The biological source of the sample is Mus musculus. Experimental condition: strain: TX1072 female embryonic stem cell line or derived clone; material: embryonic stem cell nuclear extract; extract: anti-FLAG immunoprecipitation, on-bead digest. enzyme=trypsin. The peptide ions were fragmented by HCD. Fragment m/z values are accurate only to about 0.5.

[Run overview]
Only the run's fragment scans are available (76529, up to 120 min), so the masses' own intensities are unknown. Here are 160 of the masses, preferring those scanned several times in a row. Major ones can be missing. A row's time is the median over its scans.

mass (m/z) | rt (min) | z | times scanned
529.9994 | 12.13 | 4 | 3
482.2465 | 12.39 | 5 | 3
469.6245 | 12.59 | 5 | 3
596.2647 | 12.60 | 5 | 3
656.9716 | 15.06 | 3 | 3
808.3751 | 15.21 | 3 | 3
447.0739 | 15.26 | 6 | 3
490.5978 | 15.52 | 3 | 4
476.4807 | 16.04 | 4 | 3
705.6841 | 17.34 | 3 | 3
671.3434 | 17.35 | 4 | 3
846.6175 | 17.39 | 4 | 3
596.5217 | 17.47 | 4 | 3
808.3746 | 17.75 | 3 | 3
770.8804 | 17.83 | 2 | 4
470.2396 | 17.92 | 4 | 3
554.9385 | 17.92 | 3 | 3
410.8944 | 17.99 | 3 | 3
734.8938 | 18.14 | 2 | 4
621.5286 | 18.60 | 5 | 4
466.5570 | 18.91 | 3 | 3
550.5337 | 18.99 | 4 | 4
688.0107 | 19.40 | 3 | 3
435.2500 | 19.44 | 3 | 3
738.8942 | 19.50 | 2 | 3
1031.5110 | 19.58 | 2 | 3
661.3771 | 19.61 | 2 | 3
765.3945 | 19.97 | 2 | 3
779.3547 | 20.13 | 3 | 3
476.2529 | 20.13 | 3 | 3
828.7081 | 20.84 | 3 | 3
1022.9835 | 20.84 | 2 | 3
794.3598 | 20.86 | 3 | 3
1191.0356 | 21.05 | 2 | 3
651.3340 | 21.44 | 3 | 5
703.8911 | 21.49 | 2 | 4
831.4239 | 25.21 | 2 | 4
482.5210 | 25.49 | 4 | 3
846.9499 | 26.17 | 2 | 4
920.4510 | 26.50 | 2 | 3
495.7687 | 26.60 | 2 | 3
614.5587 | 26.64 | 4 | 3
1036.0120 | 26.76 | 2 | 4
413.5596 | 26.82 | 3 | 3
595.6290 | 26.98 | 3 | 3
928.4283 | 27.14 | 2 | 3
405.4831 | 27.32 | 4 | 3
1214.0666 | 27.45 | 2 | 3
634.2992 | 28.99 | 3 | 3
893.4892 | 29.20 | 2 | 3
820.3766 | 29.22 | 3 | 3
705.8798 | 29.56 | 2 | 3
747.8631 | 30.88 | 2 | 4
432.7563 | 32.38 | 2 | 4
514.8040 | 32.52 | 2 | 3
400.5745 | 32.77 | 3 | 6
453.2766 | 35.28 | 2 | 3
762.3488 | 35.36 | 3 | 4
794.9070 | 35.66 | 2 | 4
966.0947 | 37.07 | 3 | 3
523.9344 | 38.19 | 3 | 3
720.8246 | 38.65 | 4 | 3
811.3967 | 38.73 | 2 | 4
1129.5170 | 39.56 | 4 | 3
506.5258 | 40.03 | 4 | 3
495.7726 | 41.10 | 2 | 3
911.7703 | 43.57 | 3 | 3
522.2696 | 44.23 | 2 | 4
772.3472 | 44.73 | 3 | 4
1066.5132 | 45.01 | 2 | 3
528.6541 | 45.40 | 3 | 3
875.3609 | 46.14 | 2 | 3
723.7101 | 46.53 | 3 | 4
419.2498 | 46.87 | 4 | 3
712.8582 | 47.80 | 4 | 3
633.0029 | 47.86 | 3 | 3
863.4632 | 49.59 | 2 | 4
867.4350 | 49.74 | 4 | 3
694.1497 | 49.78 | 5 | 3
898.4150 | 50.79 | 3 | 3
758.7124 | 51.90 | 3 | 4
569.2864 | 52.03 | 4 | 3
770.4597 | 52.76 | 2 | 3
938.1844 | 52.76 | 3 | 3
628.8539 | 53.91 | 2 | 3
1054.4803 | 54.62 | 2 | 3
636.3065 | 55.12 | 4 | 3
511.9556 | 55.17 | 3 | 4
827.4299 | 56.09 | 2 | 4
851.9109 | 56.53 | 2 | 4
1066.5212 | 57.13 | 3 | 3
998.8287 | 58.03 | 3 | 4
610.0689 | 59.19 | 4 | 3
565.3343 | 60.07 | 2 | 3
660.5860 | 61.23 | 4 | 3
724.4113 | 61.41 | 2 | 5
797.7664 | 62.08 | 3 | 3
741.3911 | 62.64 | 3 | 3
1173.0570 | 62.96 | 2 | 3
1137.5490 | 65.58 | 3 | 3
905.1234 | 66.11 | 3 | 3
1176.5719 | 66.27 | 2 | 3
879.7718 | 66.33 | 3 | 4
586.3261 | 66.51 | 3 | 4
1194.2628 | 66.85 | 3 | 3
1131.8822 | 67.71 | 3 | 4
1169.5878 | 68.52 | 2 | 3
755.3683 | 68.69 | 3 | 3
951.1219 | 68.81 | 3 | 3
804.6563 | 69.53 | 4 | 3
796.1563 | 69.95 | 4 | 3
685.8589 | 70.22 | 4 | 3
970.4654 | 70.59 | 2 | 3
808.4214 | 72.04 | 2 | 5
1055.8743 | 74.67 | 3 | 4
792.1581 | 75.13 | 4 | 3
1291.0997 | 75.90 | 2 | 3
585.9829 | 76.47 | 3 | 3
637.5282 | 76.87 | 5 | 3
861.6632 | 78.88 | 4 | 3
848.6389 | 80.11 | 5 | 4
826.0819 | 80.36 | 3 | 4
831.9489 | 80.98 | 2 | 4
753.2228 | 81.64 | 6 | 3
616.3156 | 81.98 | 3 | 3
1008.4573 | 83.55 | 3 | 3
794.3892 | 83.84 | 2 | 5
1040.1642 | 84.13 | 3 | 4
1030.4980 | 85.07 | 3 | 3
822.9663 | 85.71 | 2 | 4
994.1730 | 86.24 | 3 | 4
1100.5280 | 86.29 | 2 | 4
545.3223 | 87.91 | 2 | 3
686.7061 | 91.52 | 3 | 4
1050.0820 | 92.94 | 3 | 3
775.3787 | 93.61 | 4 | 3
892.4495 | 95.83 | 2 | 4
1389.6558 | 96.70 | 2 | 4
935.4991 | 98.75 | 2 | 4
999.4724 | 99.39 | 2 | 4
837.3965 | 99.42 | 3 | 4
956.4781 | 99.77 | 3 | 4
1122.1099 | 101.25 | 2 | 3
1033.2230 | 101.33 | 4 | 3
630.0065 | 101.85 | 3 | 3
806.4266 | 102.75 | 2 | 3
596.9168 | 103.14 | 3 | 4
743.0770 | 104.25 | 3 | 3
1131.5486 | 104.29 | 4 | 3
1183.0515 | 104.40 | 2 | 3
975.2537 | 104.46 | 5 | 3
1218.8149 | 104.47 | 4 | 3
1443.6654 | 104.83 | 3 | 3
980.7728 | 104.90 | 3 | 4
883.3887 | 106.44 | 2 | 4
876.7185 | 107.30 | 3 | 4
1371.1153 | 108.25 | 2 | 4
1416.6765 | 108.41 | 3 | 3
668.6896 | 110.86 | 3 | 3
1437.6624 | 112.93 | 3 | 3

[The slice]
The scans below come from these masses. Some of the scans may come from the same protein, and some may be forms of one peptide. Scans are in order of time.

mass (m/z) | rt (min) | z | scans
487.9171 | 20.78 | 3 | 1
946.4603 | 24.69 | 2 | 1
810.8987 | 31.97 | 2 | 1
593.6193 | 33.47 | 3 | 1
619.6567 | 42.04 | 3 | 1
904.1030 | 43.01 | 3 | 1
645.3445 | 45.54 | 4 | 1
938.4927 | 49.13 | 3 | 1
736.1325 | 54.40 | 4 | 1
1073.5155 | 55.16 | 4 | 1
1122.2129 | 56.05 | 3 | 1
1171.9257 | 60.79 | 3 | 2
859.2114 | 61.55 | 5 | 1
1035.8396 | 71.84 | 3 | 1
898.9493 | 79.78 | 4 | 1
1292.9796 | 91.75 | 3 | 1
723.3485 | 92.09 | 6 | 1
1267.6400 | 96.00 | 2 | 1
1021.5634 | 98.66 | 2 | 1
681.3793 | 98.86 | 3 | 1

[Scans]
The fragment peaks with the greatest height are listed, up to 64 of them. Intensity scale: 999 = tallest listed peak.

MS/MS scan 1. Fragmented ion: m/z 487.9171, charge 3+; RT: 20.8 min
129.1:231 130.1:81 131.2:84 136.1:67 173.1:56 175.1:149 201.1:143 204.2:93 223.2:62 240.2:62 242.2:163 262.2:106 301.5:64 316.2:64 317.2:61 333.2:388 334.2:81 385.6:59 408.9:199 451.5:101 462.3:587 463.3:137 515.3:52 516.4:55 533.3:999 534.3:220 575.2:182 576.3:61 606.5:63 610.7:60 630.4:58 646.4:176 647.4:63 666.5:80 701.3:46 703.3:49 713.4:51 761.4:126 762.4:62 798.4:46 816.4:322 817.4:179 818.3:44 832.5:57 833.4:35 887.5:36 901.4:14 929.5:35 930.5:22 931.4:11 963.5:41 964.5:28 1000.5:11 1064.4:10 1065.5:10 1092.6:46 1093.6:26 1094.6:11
Fragment annotation: 175.1 y1 +R, 262.2 y2 +S, 333.2 y3 +A, 462.3 y4 +E, 533.3 y5 +A, 646.4 y6 +I, 761.4 y7 +D, 832.5 y8 +A, 963.5 y9 +M, 1092.6 y10 +E, 242.2 b2 +LQ, 630.4 b5 +KEM, 701.3 b6 +A, 816.4 b7 +D, 408.9 b7^2, 929.5 b8 +I, 1000.5 b9 +A, 515.3 y5-18, 798.4 b7-18, 463.3 y4 iso1, 534.3 y5 iso1, 647.4 y6 iso1, 762.4 y7 iso1, 817.4 b7 iso1, 833.4 y8 iso1, 930.5 b8 iso1, 964.5 y9 iso1, 1093.6 y10 iso1
Best hit: LQKEMADIAEASR
Chance of being right: 0.99

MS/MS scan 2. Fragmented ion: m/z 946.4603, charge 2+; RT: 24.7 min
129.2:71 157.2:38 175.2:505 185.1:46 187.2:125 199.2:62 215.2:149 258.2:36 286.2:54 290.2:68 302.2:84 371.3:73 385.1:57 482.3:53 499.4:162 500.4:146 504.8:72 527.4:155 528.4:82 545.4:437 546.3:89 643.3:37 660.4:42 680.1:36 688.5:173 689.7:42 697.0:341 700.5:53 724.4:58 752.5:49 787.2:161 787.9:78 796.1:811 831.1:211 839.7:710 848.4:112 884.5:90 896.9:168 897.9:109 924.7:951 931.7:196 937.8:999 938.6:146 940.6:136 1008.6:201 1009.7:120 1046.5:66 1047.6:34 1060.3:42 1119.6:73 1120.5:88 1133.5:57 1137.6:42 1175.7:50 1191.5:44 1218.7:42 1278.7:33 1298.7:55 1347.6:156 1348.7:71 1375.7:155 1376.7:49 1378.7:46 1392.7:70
Fragment annotation: 175.2 y1 +R, 290.2 y2 +D, 545.4 y4 +VR, 660.4 y5 +D, 1008.6 y8 +GYQ, 504.8 y8^2, 1137.6 y9 +E, 1392.7 y12 +PSA, 697.0 y12^2, 796.1 y14^2 +PT, 839.7 y15^2 +S, 215.2 b2 +TL, 302.2 b3 +S, 500.4 b5 +PT, 884.5 b9, 1347.6 b13, 157.2 y1-18, 527.4 y4-18, 643.3 y5-17, 1119.6 y9-18, 1120.5 y9-17, 1191.5 y10-17, 1278.7 y11-17, 1375.7 y12-17, 482.3 b5-18, 187.2 a2, 371.3 a4, 937.8 precursor-18^2, 546.3 y4 iso1, 1009.7 y8 iso1, 1348.7 b13 iso1, 1376.7 y12-17 iso1
Best hit: TLSPTPSAEGYQDVRDR
Chance of being right: 0.99

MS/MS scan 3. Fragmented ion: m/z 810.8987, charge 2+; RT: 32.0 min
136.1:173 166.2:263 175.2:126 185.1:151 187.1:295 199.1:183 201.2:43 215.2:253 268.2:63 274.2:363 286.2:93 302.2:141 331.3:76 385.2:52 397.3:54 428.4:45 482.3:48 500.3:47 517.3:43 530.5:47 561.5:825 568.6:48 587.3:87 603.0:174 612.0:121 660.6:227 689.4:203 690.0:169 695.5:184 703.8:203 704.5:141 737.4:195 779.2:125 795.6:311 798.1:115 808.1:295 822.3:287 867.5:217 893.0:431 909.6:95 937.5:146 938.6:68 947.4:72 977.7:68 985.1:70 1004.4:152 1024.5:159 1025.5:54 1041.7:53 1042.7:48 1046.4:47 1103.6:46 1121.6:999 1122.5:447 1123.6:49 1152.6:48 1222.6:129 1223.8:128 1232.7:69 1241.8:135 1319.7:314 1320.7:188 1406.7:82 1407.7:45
Against scan 2, this peptide measures about 271.12 Da lighter. The peaks in common include that scan's b2, b3, b5 and y1. Moved by the same mass, divided by the ion's charge: that scan's y8 to 737.4 (y6 here), y12 to 1121.6 (y10 here), y12^2 to 561.5 (y10^2 here), y14^2 to 660.6 (y12^2 here), y15^2 to 703.8 (y13^2 here).
Fragment annotation: 175.2 y1 +R, 517.3 y4 +QDV, 737.4 y6 +GY, 937.5 y8 +AE, 1024.5 y9 +S, 1121.6 y10 +P, 561.5 y10^2, 1222.6 y11 +T, 612.0 y11^2, 1319.7 y12 +P, 660.6 y12^2, 1406.7 y13 +S, 703.8 y13^2, 215.2 b2 +TL, 302.2 b3 +S, 500.3 b5 +PT, 1232.7 b12, 1103.6 y10-18, 603.0 y11-18^2, 482.3 b5-18, 187.1 a2, 274.2 y2 or a3, 136.1 immonium Y, 938.6 y8 iso1, 1025.5 y9 iso1, 1122.5 y10 iso1, 1320.7 y12 iso1, 1407.7 y13 iso1
Best hit: TLSPTPSAEGYQDVR
Chance of being right: 0.99

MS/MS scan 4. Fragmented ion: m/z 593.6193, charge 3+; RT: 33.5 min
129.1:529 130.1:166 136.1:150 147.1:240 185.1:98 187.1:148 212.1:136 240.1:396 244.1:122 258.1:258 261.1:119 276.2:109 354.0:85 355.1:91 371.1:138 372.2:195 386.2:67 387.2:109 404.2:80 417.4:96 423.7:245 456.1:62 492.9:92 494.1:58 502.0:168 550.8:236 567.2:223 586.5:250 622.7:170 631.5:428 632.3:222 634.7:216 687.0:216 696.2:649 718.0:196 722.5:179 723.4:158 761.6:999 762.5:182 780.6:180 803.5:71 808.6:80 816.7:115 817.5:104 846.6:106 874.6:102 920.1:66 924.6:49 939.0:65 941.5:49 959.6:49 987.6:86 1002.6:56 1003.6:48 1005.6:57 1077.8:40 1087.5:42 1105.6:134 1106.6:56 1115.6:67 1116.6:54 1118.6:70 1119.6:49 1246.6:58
Fragment annotation: 147.1 y1 +K, 276.2 y2 +E, 404.2 y3 +Q, 846.6 y7, 423.7 y7^2, 1002.6 y8 +R, 567.2 y9^2 +M, 631.5 y10^2 +Q, 696.2 y11^2 +E, 761.6 y12^2 +M, 550.8 y13^3 +Q, 258.1 b2 +EQ, 129.1 y1-18, 386.2 y3-18, 387.2 y3-17, 492.9 y8-18^2, 1115.6 y9-18, 687.0 y11-18^2, 240.1 b2-18, 371.1 b3-18, 372.2 b3-17, 502.0 y8^2 or b8-18^2
Best hit: EQMEQMRSELLQEK
Chance of being right: 0.99

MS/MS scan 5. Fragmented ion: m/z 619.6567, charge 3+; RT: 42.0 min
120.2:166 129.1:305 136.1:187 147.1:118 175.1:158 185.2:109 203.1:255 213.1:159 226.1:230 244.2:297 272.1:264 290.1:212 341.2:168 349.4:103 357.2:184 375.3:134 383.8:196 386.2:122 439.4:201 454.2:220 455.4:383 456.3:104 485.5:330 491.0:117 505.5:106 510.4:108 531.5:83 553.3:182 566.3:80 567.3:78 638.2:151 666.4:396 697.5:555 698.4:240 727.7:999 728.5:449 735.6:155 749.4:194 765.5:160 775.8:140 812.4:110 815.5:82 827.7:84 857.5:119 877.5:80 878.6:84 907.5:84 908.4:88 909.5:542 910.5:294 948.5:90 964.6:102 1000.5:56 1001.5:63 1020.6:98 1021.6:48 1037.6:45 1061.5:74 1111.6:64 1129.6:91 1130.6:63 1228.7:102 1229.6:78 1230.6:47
Fragment annotation: 147.1 y1 +K, 244.2 y2 +P, 357.2 y3 +I, 697.5 y6 +PNE, 349.4 y6^2, 812.4 y7 +D, 909.5 y8 +P, 455.4 y8^2, 491.0 y9^2 +A, 510.4 b4, 749.4 b7 +PAA, 375.3 b7^2, 877.5 b8 +Q, 439.4 b8^2, 948.5 b9 +A, 129.1 y1-18, 226.1 y2-18, 698.4 y6 iso1, 910.5 y8 iso1
Best hit: FSKFPAAQAPDPNEIPK
Chance of being right: 0.99

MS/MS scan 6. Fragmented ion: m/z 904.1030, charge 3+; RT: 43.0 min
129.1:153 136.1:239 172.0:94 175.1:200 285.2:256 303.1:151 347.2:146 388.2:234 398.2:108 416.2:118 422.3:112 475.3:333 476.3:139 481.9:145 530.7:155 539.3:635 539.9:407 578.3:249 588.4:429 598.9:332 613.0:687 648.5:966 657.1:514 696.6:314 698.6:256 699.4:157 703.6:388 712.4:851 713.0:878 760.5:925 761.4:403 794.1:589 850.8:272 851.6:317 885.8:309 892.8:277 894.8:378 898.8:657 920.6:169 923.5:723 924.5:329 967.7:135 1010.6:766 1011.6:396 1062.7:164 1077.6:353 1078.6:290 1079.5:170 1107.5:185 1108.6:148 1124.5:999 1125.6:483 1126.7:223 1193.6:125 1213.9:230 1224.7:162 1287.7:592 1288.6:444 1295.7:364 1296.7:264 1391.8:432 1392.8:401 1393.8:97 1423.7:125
Fragment annotation: 175.1 y1 +R, 388.2 y4 +GGV, 475.3 y5 +S, 588.4 y6 +I, 760.5 y8 +GD, 923.5 y9 +Y, 1010.6 y10 +S, 1124.5 y11 +N, 1287.7 y12 +Y, 1213.9 y22^2, 172.0 b2 +NG, 285.2 b3 +L, 422.3 b4 +H, 578.3 b5 +R, 481.9 b9^2, 1077.6 b10 +D, 539.3 b10^2, 1224.7 b11 +F, 613.0 b11^2, 1295.7 b12 +A, 648.5 b12^2, 1423.7 b13 +Q, 712.4 b13^2, 794.1 b14^2 +Y, 850.8 b15^2 +N, 894.8 b16^2 +S, 1107.5 y11-17, 703.6 y7 or b13-18^2, 136.1 immonium Y, 476.3 y5 iso1, 761.4 y8 iso1, 924.5 y9 iso1, 1011.6 y10 iso1, 1078.6 b10 iso1, 1108.6 y11-17 iso1, 1125.6 y11 iso1, 1288.6 y12 iso1, 1296.7 b12 iso1
Best hit: NGLHRPVSTDFAQYNSYGDISGGVR
Chance of being right: 0.99

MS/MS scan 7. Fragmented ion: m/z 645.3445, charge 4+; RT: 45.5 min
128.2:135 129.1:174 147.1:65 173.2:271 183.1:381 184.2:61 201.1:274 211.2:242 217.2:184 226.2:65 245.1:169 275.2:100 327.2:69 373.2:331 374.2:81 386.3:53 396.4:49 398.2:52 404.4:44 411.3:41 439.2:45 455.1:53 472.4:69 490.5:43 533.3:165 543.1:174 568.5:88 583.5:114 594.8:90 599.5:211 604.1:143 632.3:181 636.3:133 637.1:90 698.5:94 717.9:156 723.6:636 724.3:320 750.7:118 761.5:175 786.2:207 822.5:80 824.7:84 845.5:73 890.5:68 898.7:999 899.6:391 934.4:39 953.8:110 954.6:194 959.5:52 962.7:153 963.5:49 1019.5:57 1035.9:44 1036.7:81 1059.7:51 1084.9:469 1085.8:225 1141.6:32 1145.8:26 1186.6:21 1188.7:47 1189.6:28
Fragment annotation: 147.1 y1 +K, 275.2 y2 +K, 404.4 y3 +E, 533.3 y4 +E, 632.3 y5 +V, 845.5 y7 +NV, 1059.7 y9 +TL, 1188.7 y10 +E, 594.8 y10^2, 750.7 y13^2 +SSH, 786.2 y14^2 +A, 898.7 y16^2 +PQ, 599.5 y16^3, 962.7 y17^2 +Q, 1084.9 y19^2 +PF, 723.6 y19^3, 761.5 y20^3 +L, 201.1 b2 +VT, 411.3 b4 +PL, 129.1 y1-18, 386.3 y3-18, 183.1 b2-18, 173.2 a2
Best hit: VTPLPFQPQASSHETLNVVEEKK
Chance of being right: 0.99

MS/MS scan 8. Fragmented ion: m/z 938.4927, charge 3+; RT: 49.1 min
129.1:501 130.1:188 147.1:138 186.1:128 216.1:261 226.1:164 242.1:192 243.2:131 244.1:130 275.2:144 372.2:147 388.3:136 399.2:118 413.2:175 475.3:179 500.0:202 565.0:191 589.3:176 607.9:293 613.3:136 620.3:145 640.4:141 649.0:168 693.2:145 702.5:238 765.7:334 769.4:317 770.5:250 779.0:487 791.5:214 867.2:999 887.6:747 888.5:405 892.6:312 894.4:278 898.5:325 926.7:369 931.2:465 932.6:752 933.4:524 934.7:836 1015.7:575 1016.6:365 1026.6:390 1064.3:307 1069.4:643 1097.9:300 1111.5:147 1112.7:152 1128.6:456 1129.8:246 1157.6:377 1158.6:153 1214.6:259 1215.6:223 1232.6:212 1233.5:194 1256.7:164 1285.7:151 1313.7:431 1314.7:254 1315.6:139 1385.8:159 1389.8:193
Fragment annotation: 147.1 y1 +K, 275.2 y2 +K, 388.3 y3 +L, 475.3 y4 +S, 589.3 y5 +N, 702.5 y6 +L, 887.6 y8 +GQ, 1015.7 y9 +Q, 1128.6 y10 +L, 565.0 y10^2, 1256.7 y11 +Q, 1385.8 y12 +E, 242.1 b2 +LQ, 640.4 b5 +REL, 769.4 b6 +E, 898.5 b7 +E, 1026.6 b8 +Q, 1157.6 b9 +M, 1214.6 b10 +G, 607.9 b10^2, 1313.7 b11 +V, 779.0 b13^2 +NE, 1112.7 b19^2, 129.1 y1-18, 1285.7 a11, 888.5 y8 iso1, 1016.6 y9 iso1, 1129.8 y10 iso1, 1158.6 b9 iso1, 1215.6 b10 iso1, 1314.7 b11 iso1
Best hit: LQRELEEQMGVNEQLQGQLNSLKK selected as M+1
Chance of being right: 0.98

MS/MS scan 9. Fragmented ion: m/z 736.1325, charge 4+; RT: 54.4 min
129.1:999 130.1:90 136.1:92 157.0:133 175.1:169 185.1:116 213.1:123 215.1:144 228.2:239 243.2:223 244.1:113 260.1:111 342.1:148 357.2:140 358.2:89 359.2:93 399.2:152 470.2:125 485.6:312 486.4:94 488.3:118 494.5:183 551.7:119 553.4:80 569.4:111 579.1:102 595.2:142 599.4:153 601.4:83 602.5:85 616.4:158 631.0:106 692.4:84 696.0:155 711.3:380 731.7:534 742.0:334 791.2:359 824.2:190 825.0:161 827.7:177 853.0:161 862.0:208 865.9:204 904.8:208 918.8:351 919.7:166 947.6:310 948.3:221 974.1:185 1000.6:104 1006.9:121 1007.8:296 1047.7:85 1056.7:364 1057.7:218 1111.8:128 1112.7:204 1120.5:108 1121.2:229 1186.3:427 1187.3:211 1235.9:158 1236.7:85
Fragment annotation: 175.1 y1 +R, 488.3 y4 +LSL, 616.4 y5 +Q, 494.5 y8^2 +QKD, 602.5 y10^2 +TD, 827.7 y14^2, 595.2 y15^3 +E, 1006.9 y17^2 +DD, 1056.7 y18^2 +V, 1120.5 y19^2 +Q, 1186.3 y20^2 +M, 791.2 y20^3, 1235.9 y21^2 +V, 862.0 y22^3 +L, 947.6 y24^3 +KE, 228.2 b2 +VK, 357.2 b3 +E, 470.2 b4 +L, 569.4 b5 +V, 157.0 y1-18, 599.4 y5-17
Best hit: VKELVMQVDDEHLSLTDQKDQLSLR selected as M+2
Chance of being right: 0.65
Alternatives: VKELVMQ[Deamidated]VDDEHLSLTDQKDQLSLR selected as M+1, probability 0.25
The 1 Da shift has two readings: isotope or deamidation.

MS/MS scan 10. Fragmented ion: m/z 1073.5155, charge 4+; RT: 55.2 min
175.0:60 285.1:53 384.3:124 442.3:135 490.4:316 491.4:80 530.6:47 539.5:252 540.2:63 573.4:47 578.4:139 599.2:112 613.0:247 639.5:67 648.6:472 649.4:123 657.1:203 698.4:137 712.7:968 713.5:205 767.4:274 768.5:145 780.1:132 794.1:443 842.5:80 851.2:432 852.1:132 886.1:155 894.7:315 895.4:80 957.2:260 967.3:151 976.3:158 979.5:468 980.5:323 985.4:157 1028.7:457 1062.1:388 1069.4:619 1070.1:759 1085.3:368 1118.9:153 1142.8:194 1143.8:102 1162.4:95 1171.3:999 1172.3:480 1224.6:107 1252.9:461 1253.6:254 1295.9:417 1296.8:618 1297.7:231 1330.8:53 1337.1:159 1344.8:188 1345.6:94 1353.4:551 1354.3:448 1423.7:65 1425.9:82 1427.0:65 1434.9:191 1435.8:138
Against scan 6, the neutral mass is about 1580.75 Da heavier. Shared peaks include that scan's b11, b11^2, b12^2, b13, b13^2, b15^2, b16^2 and y1.
Fragment annotation: 175.0 y1 +R, 442.3 y4 +PAV, 573.4 y5 +M, 767.4 y7 +GH, 384.3 y7^2, 979.5 y9 +PD, 490.4 y9^2, 1028.7 y19^2, 1085.3 y20^2 +I, 1142.8 y21^2 +D, 1171.3 y22^2 +G, 1252.9 y23^2 +Y, 1353.4 y25^2 +NS, 1434.9 y26^2 +Y, 285.1 b3 +NGL, 578.4 b5 +HR, 539.5 b10^2, 1224.6 b11 +F, 613.0 b11^2, 648.6 b12^2 +A, 1423.7 b13 +Q, 712.7 b13^2, 851.2 b15^2 +YN, 894.7 b16^2 +S, 976.3 b17^2 +Y, 1062.1 b19^2 +GD, 1118.9 b20^2 +I, 1425.9 y26-18^2, 794.1 b14^2 or b22^3, 1162.4 b21^2 or y22-18^2, 1295.9 y24^2 or b12, 1069.4 precursor-18^4, 768.5 y7 iso1, 980.5 y9 iso1
Best hit: NGLHRPVSTDFAQYNSYGDISGGVRDYQTLPDGHMPAVR
Chance of being right: 0.99

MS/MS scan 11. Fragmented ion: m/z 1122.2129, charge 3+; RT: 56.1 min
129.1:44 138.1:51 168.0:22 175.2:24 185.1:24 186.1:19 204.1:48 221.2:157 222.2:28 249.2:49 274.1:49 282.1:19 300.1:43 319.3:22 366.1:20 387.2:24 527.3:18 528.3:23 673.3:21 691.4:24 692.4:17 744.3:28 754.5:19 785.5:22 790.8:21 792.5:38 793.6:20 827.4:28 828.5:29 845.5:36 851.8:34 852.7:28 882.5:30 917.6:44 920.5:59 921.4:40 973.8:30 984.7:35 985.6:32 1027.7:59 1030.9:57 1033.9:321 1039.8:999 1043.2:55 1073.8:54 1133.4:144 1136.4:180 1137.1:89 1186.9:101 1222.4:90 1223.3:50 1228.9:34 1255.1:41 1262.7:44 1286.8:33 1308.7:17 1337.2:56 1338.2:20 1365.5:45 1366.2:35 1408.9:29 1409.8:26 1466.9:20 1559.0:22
Fragment annotation: 319.3 y3 +TAK, 691.4 y6 +NEE, 792.5 y7 +T, 920.5 y8 +Q, 1262.7 y11 +LTQ, 973.8 y17^2, 1136.4 y20^2 +PDL, 1186.9 y21^2 +T, 1222.4 y22^2 +A, 1365.5 y25^2 +GTQ, 1408.9 y26^2 +S, 249.2 b2 +TF, 129.1 y1-18, 673.3 y6-18, 221.2 a2, 793.6 y7 iso1
Best hit: TFPSDSGTQATPDLLKGQQELTQQTNEETAK selected as M+1
Chance of being right: 0.55
Alternatives: TFPSDSGTQATPDLLKGQQ[Deamidated]ELTQQTNEETAK, probability 0.15; TFPSDSGTQATPDLLKGQ[Deamidated]QELTQQTNEETAK, probability 0.15; other, probability 0.15

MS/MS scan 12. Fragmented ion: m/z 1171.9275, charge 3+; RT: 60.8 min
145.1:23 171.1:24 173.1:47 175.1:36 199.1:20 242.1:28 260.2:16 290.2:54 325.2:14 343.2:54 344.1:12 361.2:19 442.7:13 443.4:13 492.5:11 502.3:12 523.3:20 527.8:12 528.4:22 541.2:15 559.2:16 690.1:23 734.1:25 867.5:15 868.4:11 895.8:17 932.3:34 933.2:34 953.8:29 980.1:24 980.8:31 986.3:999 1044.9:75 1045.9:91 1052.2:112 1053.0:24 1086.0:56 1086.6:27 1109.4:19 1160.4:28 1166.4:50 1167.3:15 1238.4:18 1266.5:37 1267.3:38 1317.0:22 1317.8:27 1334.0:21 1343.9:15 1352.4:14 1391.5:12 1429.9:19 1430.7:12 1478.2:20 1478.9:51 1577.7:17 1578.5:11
Fragment annotation: 175.1 y1 +R, 290.2 y2 +D, 690.1 y12^2, 1044.9 y19^2, 1317.0 y25^2, 953.8 y27^3 +PQ, 986.3 y28^3 +P, 1052.2 y30^3 +PT, 173.1 b2 +TA, 1045.9 y30-18^3, 242.1 b3-18, 343.2 b4-18, 145.1 a2
Best hit: TASTPTPPQTGGSLEPQPN[Deamidated]GESPQVAVIIRPDDR
Chance of being right: 0.40
Alternatives: TASTPTPPQTGGSLEPQPNGESPQ[Deamidated]VAVIIRPDDR, probability 0.30; TASTPTPPQTGGSLEPQPNGESPQVAVIIRPDDR selected as M+1, probability 0.10; TASTPTPPQTGGSLEPQ[Deamidated]PNGESPQVAVIIRPDDR, probability 0.05; other, probability 0.15

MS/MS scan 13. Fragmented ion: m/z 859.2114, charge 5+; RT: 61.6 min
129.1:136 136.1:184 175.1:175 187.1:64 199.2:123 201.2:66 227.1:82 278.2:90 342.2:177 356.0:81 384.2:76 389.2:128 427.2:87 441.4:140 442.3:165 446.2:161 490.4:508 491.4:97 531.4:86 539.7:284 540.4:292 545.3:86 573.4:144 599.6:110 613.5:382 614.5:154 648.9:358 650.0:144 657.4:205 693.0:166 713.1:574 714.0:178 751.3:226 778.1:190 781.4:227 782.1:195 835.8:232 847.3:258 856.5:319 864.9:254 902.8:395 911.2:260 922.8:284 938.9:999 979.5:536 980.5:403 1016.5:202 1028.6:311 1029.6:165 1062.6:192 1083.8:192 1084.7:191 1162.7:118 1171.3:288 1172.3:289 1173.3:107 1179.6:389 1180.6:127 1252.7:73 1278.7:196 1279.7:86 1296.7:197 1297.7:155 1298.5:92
Compared with scan 10, the neutral mass is about 0.99 Da heavier. The peaks in common include that scan's y4, y5, y7^2, y9, y9^2, y19^2, y22^2 and y23^2.
Fragment annotation: 175.1 y1 +R, 442.3 y4 +PAV, 573.4 y5 +M, 384.2 y7^2 +GH, 979.5 y9 +PD, 490.4 y9^2, 1028.6 y19^2, 1171.3 y22^2 +GDI, 781.4 y22^3, 1252.7 y23^2 +Y, 835.8 y23^3, 902.8 y25^3 +NS, 539.7 b10^2, 613.5 b11^2 +F, 1296.7 b12 +A, 648.9 b12^2, 713.1 b13^2 +Q, 1062.6 b19^2, 1162.7 b21^2 +IS, 136.1 immonium Y, 980.5 y9 iso1, 1297.7 b12 iso1
Best hit: N[Deamidated]GLHRPVSTDFAQYNSYGDISGGVRDYQTLPDGHMPAVR
Chance of being right: 0.80
Alternatives: other, probability 0.20

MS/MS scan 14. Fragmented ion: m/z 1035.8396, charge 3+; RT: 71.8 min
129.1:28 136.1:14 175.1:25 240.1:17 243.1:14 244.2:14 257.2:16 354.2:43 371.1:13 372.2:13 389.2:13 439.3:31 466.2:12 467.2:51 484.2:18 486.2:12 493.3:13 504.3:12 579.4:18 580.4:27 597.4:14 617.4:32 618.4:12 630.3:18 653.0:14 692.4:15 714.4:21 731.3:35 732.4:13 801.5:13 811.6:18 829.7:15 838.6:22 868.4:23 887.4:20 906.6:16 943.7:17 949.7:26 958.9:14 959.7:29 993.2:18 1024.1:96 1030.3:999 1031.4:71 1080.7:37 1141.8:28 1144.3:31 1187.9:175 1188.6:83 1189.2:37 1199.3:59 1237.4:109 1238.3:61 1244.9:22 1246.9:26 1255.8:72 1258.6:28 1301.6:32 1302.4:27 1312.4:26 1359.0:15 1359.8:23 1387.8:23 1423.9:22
Fragment annotation: 175.1 y1 +R, 617.4 y5, 838.6 y14^2, 959.7 y16^2 +IE, 1024.1 y17^2 +E, 1080.7 y18^2 +L, 1237.4 y21^2 +VSQ, 1423.9 y24^2 +EDK, 949.7 y24^3, 731.3 b6, 1188.6 b10, 1187.9 b20^2 or y20^2, 1030.3 precursor-18^3, 618.4 y5 iso1
Best hit: QMEDKVSQLEIELEEERTN[Deamidated]ADLLSER
Chance of being right: 0.65
Alternatives: QMEDKVSQLEIELEEERTNADLLSER selected as M+1, probability 0.10; other, probability 0.25
The 1 Da shift has two readings: isotope or deamidation.

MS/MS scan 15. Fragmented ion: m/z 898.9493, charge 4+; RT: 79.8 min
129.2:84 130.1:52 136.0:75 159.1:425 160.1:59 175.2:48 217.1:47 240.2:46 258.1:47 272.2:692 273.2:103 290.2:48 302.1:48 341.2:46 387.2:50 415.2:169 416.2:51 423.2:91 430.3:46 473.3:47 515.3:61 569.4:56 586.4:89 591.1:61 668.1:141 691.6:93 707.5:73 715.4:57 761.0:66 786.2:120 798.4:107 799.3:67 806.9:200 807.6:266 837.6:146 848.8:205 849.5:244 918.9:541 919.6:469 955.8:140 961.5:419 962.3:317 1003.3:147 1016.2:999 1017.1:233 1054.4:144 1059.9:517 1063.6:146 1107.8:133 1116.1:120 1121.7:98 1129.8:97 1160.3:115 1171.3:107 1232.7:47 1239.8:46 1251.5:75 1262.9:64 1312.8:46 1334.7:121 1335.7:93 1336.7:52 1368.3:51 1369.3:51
Fragment annotation: 175.2 y1 +R, 272.2 y2 +P, 715.4 y7, 1334.7 y14, 668.1 y14^2, 761.0 y15^2 +W, 1171.3 y22^2, 1003.3 y28^3, 515.3 b5, 586.4 b6 +A, 798.4 b8 +PD, 1129.8 b20^2, 837.6 b23^3 +PGP, 569.4 b6-17, 217.1 a2, 786.2 y8 or b21^3, 159.1 immonium W, 799.3 b8 iso1, 1335.7 y14 iso1
Best hit: FPAAQAPDPN[Deamidated]EIPKIETDHWPGPPSLAAVGTDPR
Chance of being right: 0.65
Alternatives: FPAAQAPDPNEIPKIETDHWPGPPSLAAVGTDPR selected as M+1, probability 0.10; other, probability 0.25
The 1 Da shift has two readings: isotope or deamidation.

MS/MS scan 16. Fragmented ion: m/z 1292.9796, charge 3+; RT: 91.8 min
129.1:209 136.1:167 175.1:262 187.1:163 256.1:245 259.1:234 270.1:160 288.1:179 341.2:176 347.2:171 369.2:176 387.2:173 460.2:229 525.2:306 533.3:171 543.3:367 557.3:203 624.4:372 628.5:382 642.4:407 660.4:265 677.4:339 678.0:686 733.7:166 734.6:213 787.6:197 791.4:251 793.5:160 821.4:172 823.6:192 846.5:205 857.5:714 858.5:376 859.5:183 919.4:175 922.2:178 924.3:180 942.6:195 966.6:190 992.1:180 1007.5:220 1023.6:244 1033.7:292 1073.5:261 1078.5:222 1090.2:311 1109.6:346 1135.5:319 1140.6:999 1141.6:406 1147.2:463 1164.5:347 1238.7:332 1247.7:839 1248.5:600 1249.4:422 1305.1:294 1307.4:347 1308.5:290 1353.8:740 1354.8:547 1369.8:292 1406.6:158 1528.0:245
Fragment annotation: 347.2 y3 +TVK, 533.3 y4 +W, 678.0 y12^2, 734.6 y13^2 +L, 1033.7 y18^2, 1090.2 y19^2 +I, 1305.1 y23^2, 1369.8 y24^2 +E, 1528.0 y28^2, 1073.5 y29^3 +Y, 175.1 b2 +SS, 460.2 b5 +VGE, 660.4 b7 +TV, 823.6 b8 +Y, 129.1 y1-18, 256.1 b3-18, 543.3 b6-18, 642.4 b7-18, 919.4 b10-18 or y16^2, 136.1 immonium Y
Best hit: SSVGETVYGGSDELSDDITQQQLLPGVKDPN[Deamidated]LWTVK
Chance of being right: 0.25
Alternatives: SSVGETVYGGSDELSDDITQQQLLPGVKDPNLWTVK selected as M+1, probability 0.20; SSVGETVYGGSDELSDDITQ[Deamidated]QQLLPGVKDPNLWTVK, probability 0.15; SSVGETVYGGSDELSDDITQQQ[Deamidated]LLPGVKDPNLWTVK, probability 0.15; other, probability 0.25

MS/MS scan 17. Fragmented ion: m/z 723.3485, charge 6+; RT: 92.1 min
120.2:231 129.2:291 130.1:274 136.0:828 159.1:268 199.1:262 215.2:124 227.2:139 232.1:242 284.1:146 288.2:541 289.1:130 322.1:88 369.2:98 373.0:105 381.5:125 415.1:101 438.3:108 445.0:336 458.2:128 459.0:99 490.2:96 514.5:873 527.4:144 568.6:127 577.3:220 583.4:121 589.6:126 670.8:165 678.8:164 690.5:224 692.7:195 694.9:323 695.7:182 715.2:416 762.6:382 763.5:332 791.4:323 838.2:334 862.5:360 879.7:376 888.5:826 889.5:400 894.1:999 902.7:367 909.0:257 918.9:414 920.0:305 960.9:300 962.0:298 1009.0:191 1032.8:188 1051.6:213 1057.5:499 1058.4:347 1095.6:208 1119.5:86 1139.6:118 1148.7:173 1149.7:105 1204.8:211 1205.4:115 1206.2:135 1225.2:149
Fragment annotation: 288.2 y2 +IR, 490.2 y4 +SD, 577.3 y5 +S, 690.5 y6 +I, 791.4 y7 +T, 888.5 y8 +P, 445.0 y8^2, 1051.6 y9 +Y, 762.6 b6, 438.3 b7^2 +I, 568.6 b9^2 +FL, 1057.5 b26^3, 879.7 b22^3 or b14^2, 120.2 immonium F, 136.0 immonium Y, 159.1 immonium W, 889.5 y8 iso1
Best hit: NRESFQIFLDELHEHGQLHSMSSWMELYPTISSDIR selected as M+2
Chance of being right: 0.90

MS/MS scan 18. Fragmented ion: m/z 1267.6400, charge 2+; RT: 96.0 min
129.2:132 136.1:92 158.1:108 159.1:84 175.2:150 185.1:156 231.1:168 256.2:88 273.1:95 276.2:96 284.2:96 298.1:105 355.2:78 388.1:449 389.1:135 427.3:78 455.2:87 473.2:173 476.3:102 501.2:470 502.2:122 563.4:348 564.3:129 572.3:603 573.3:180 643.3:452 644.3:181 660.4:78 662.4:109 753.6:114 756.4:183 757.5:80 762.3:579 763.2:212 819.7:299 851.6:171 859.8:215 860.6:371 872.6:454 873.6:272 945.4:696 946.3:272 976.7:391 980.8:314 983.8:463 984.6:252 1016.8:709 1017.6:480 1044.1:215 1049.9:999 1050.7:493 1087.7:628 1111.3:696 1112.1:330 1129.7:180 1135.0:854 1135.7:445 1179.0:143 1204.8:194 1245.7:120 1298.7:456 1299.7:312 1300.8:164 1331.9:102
Fragment annotation: 175.2 y1 +R, 388.1 y3 +RG, 572.3 y5 +SP, 643.3 y6 +A, 1135.7 y10, 1331.9 y12 +PV, 563.4 b5, 660.4 b6 +P, 158.1 y1-17, 136.1 immonium Y, 389.1 y3 iso1, 564.3 b5 iso1, 573.3 y5 iso1, 644.3 y6 iso1
Best hit: QYASLPRGGSADPVDYLTASPRGR
Chance of being right: 0.98

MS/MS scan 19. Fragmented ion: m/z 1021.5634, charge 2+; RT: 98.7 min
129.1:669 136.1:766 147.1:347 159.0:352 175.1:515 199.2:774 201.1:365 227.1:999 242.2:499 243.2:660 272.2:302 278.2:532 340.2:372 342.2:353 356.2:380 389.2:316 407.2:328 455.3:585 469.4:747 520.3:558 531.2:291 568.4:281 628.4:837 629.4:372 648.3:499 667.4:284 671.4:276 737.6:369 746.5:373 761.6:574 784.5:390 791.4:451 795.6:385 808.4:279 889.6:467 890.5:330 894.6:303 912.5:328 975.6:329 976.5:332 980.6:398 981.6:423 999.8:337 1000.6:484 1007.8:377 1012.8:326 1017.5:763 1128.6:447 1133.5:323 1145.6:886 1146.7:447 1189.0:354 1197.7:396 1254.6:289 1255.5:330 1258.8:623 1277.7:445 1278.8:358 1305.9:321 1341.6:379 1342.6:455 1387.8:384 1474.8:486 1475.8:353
Fragment annotation: 147.1 y1 +K, 278.2 y2 +M, 407.2 y3 +E, 520.3 y4 +L, 648.3 y5 +Q, 761.6 y6 +L, 889.6 y7 +Q, 1017.5 y8 +Q, 1145.6 y9 +Q, 1258.8 y10 +L, 1387.8 y11 +E, 1474.8 y12 +S, 227.1 b2 +LI, 340.2 b3 +L, 469.4 b4 +E, 568.4 b5 +V, 784.5 b7 +SE, 199.2 a2, 1012.8 precursor-18^2, 890.5 y7 iso1, 1146.7 y9 iso1, 1475.8 y12 iso1
Best hit: LILEVSELQQQLQLEMK
Chance of being right: 0.99

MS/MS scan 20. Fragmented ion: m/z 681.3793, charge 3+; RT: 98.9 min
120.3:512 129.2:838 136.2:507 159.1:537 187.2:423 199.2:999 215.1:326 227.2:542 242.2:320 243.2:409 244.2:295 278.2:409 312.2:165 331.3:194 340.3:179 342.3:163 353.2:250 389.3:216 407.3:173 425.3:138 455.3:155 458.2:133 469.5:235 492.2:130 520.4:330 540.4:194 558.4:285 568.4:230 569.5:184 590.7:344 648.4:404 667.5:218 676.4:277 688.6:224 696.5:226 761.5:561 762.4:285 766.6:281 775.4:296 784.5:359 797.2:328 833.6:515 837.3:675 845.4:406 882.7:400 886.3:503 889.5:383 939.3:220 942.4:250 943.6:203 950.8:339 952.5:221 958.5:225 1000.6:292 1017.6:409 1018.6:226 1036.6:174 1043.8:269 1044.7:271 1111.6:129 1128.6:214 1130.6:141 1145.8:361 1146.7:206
Same neutral mass as scan 19, in a different charge state and at about the same time. Shared peaks include that scan's b7, y2, y3, y4, y5, y6, y7 and y8.
Fragment annotation: 278.2 y2 +MK, 407.3 y3 +E, 520.4 y4 +L, 648.4 y5 +Q, 761.5 y6 +L, 889.5 y7 +Q, 1017.6 y8 +Q, 227.2 b2 +LI, 340.3 b3 +L, 469.5 b4 +E, 568.4 b5 +V, 784.5 b7 +SE, 129.2 y1-18, 389.3 y3-18, 1000.6 y8-17, 1128.6 y9-17, 766.6 b7-18, 199.2 a2, 312.2 a3, 540.4 a5, 762.4 y6 iso1, 1018.6 y8 iso1
Best hit: LILEVSELQQQLQLEMK
Chance of being right: 0.99

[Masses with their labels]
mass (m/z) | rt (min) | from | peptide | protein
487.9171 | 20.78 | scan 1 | LQKEMADIAEASR | Cgnl1
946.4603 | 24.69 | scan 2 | TLSPTPSAEGYQDVRDR | Ablim1
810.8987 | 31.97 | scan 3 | TLSPTPSAEGYQDVR | Ablim1
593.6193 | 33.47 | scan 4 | EQMEQMRSELLQEK | Cgnl1
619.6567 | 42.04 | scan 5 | FSKFPAAQAPDPNEIPK | Ablim1
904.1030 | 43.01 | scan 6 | NGLHRPVSTDFAQYNSYGDISGGVR | Ablim1
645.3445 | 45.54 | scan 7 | VTPLPFQPQASSHETLNVVEEKK | Epb41l2
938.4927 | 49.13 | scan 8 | LQRELEEQMGVNEQLQGQLNSLKK selected as M+1 | Cgnl1
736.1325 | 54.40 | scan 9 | VKELVMQVDDEHLSLTDQKDQLSLR selected as M+2 (uncertain) | Cgnl1
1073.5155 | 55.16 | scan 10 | NGLHRPVSTDFAQYNSYGDISGGVRDYQTLPDGHMPAVR | Ablim1
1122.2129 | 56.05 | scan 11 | TFPSDSGTQATPDLLKGQQELTQQTNEETAK selected as M+1 (modification uncertain) | a variant or close relative of Cgnl1
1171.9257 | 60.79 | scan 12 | TASTPTPPQTGGSLEPQPN[Deamidated]GESPQVAVIIRPDDR (modification uncertain) | Eif4g1
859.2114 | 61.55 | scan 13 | N[Deamidated]GLHRPVSTDFAQYNSYGDISGGVRDYQTLPDGHMPAVR (uncertain) | Ablim1, if the peptide is right
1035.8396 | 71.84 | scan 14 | QMEDKVSQLEIELEEERTN[Deamidated]ADLLSER (uncertain) | Cgnl1, if the peptide is right
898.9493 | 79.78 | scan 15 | FPAAQAPDPN[Deamidated]EIPKIETDHWPGPPSLAAVGTDPR (uncertain) | Ablim1, if the peptide is right
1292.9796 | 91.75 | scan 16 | SSVGETVYGGSDELSDDITQQQLLPGVKDPN[Deamidated]LWTVK (only a guess) | Supt5h, if the peptide is right
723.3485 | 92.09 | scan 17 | NRESFQIFLDELHEHGQLHSMSSWMELYPTISSDIR selected as M+2 | Prpf40a
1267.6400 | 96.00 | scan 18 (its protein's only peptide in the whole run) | QYASLPRGGSADPVDYLTASPRGR | Pard3b (rests on one peptide)
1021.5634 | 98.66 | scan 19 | LILEVSELQQQLQLEMK | Cgnl1
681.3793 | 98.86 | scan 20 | LILEVSELQQQLQLEMK | Cgnl1

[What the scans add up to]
- Scans 1, 4, 8, 9, 11, 19 and 20: 6 peptides of Cingulin-like protein 1 (Cgnl1, Q6AW69) or of its close relatives. Scan 14 may belong here too.
- Scans 2, 3, 5, 6 and 10: 5 peptides of Actin-binding LIM protein 1 (Ablim1, Q8K4G5). These scans cover residues 473-489, 631-647 and 745-783 of its 861 residues. Scans 13 and 15 may belong here too.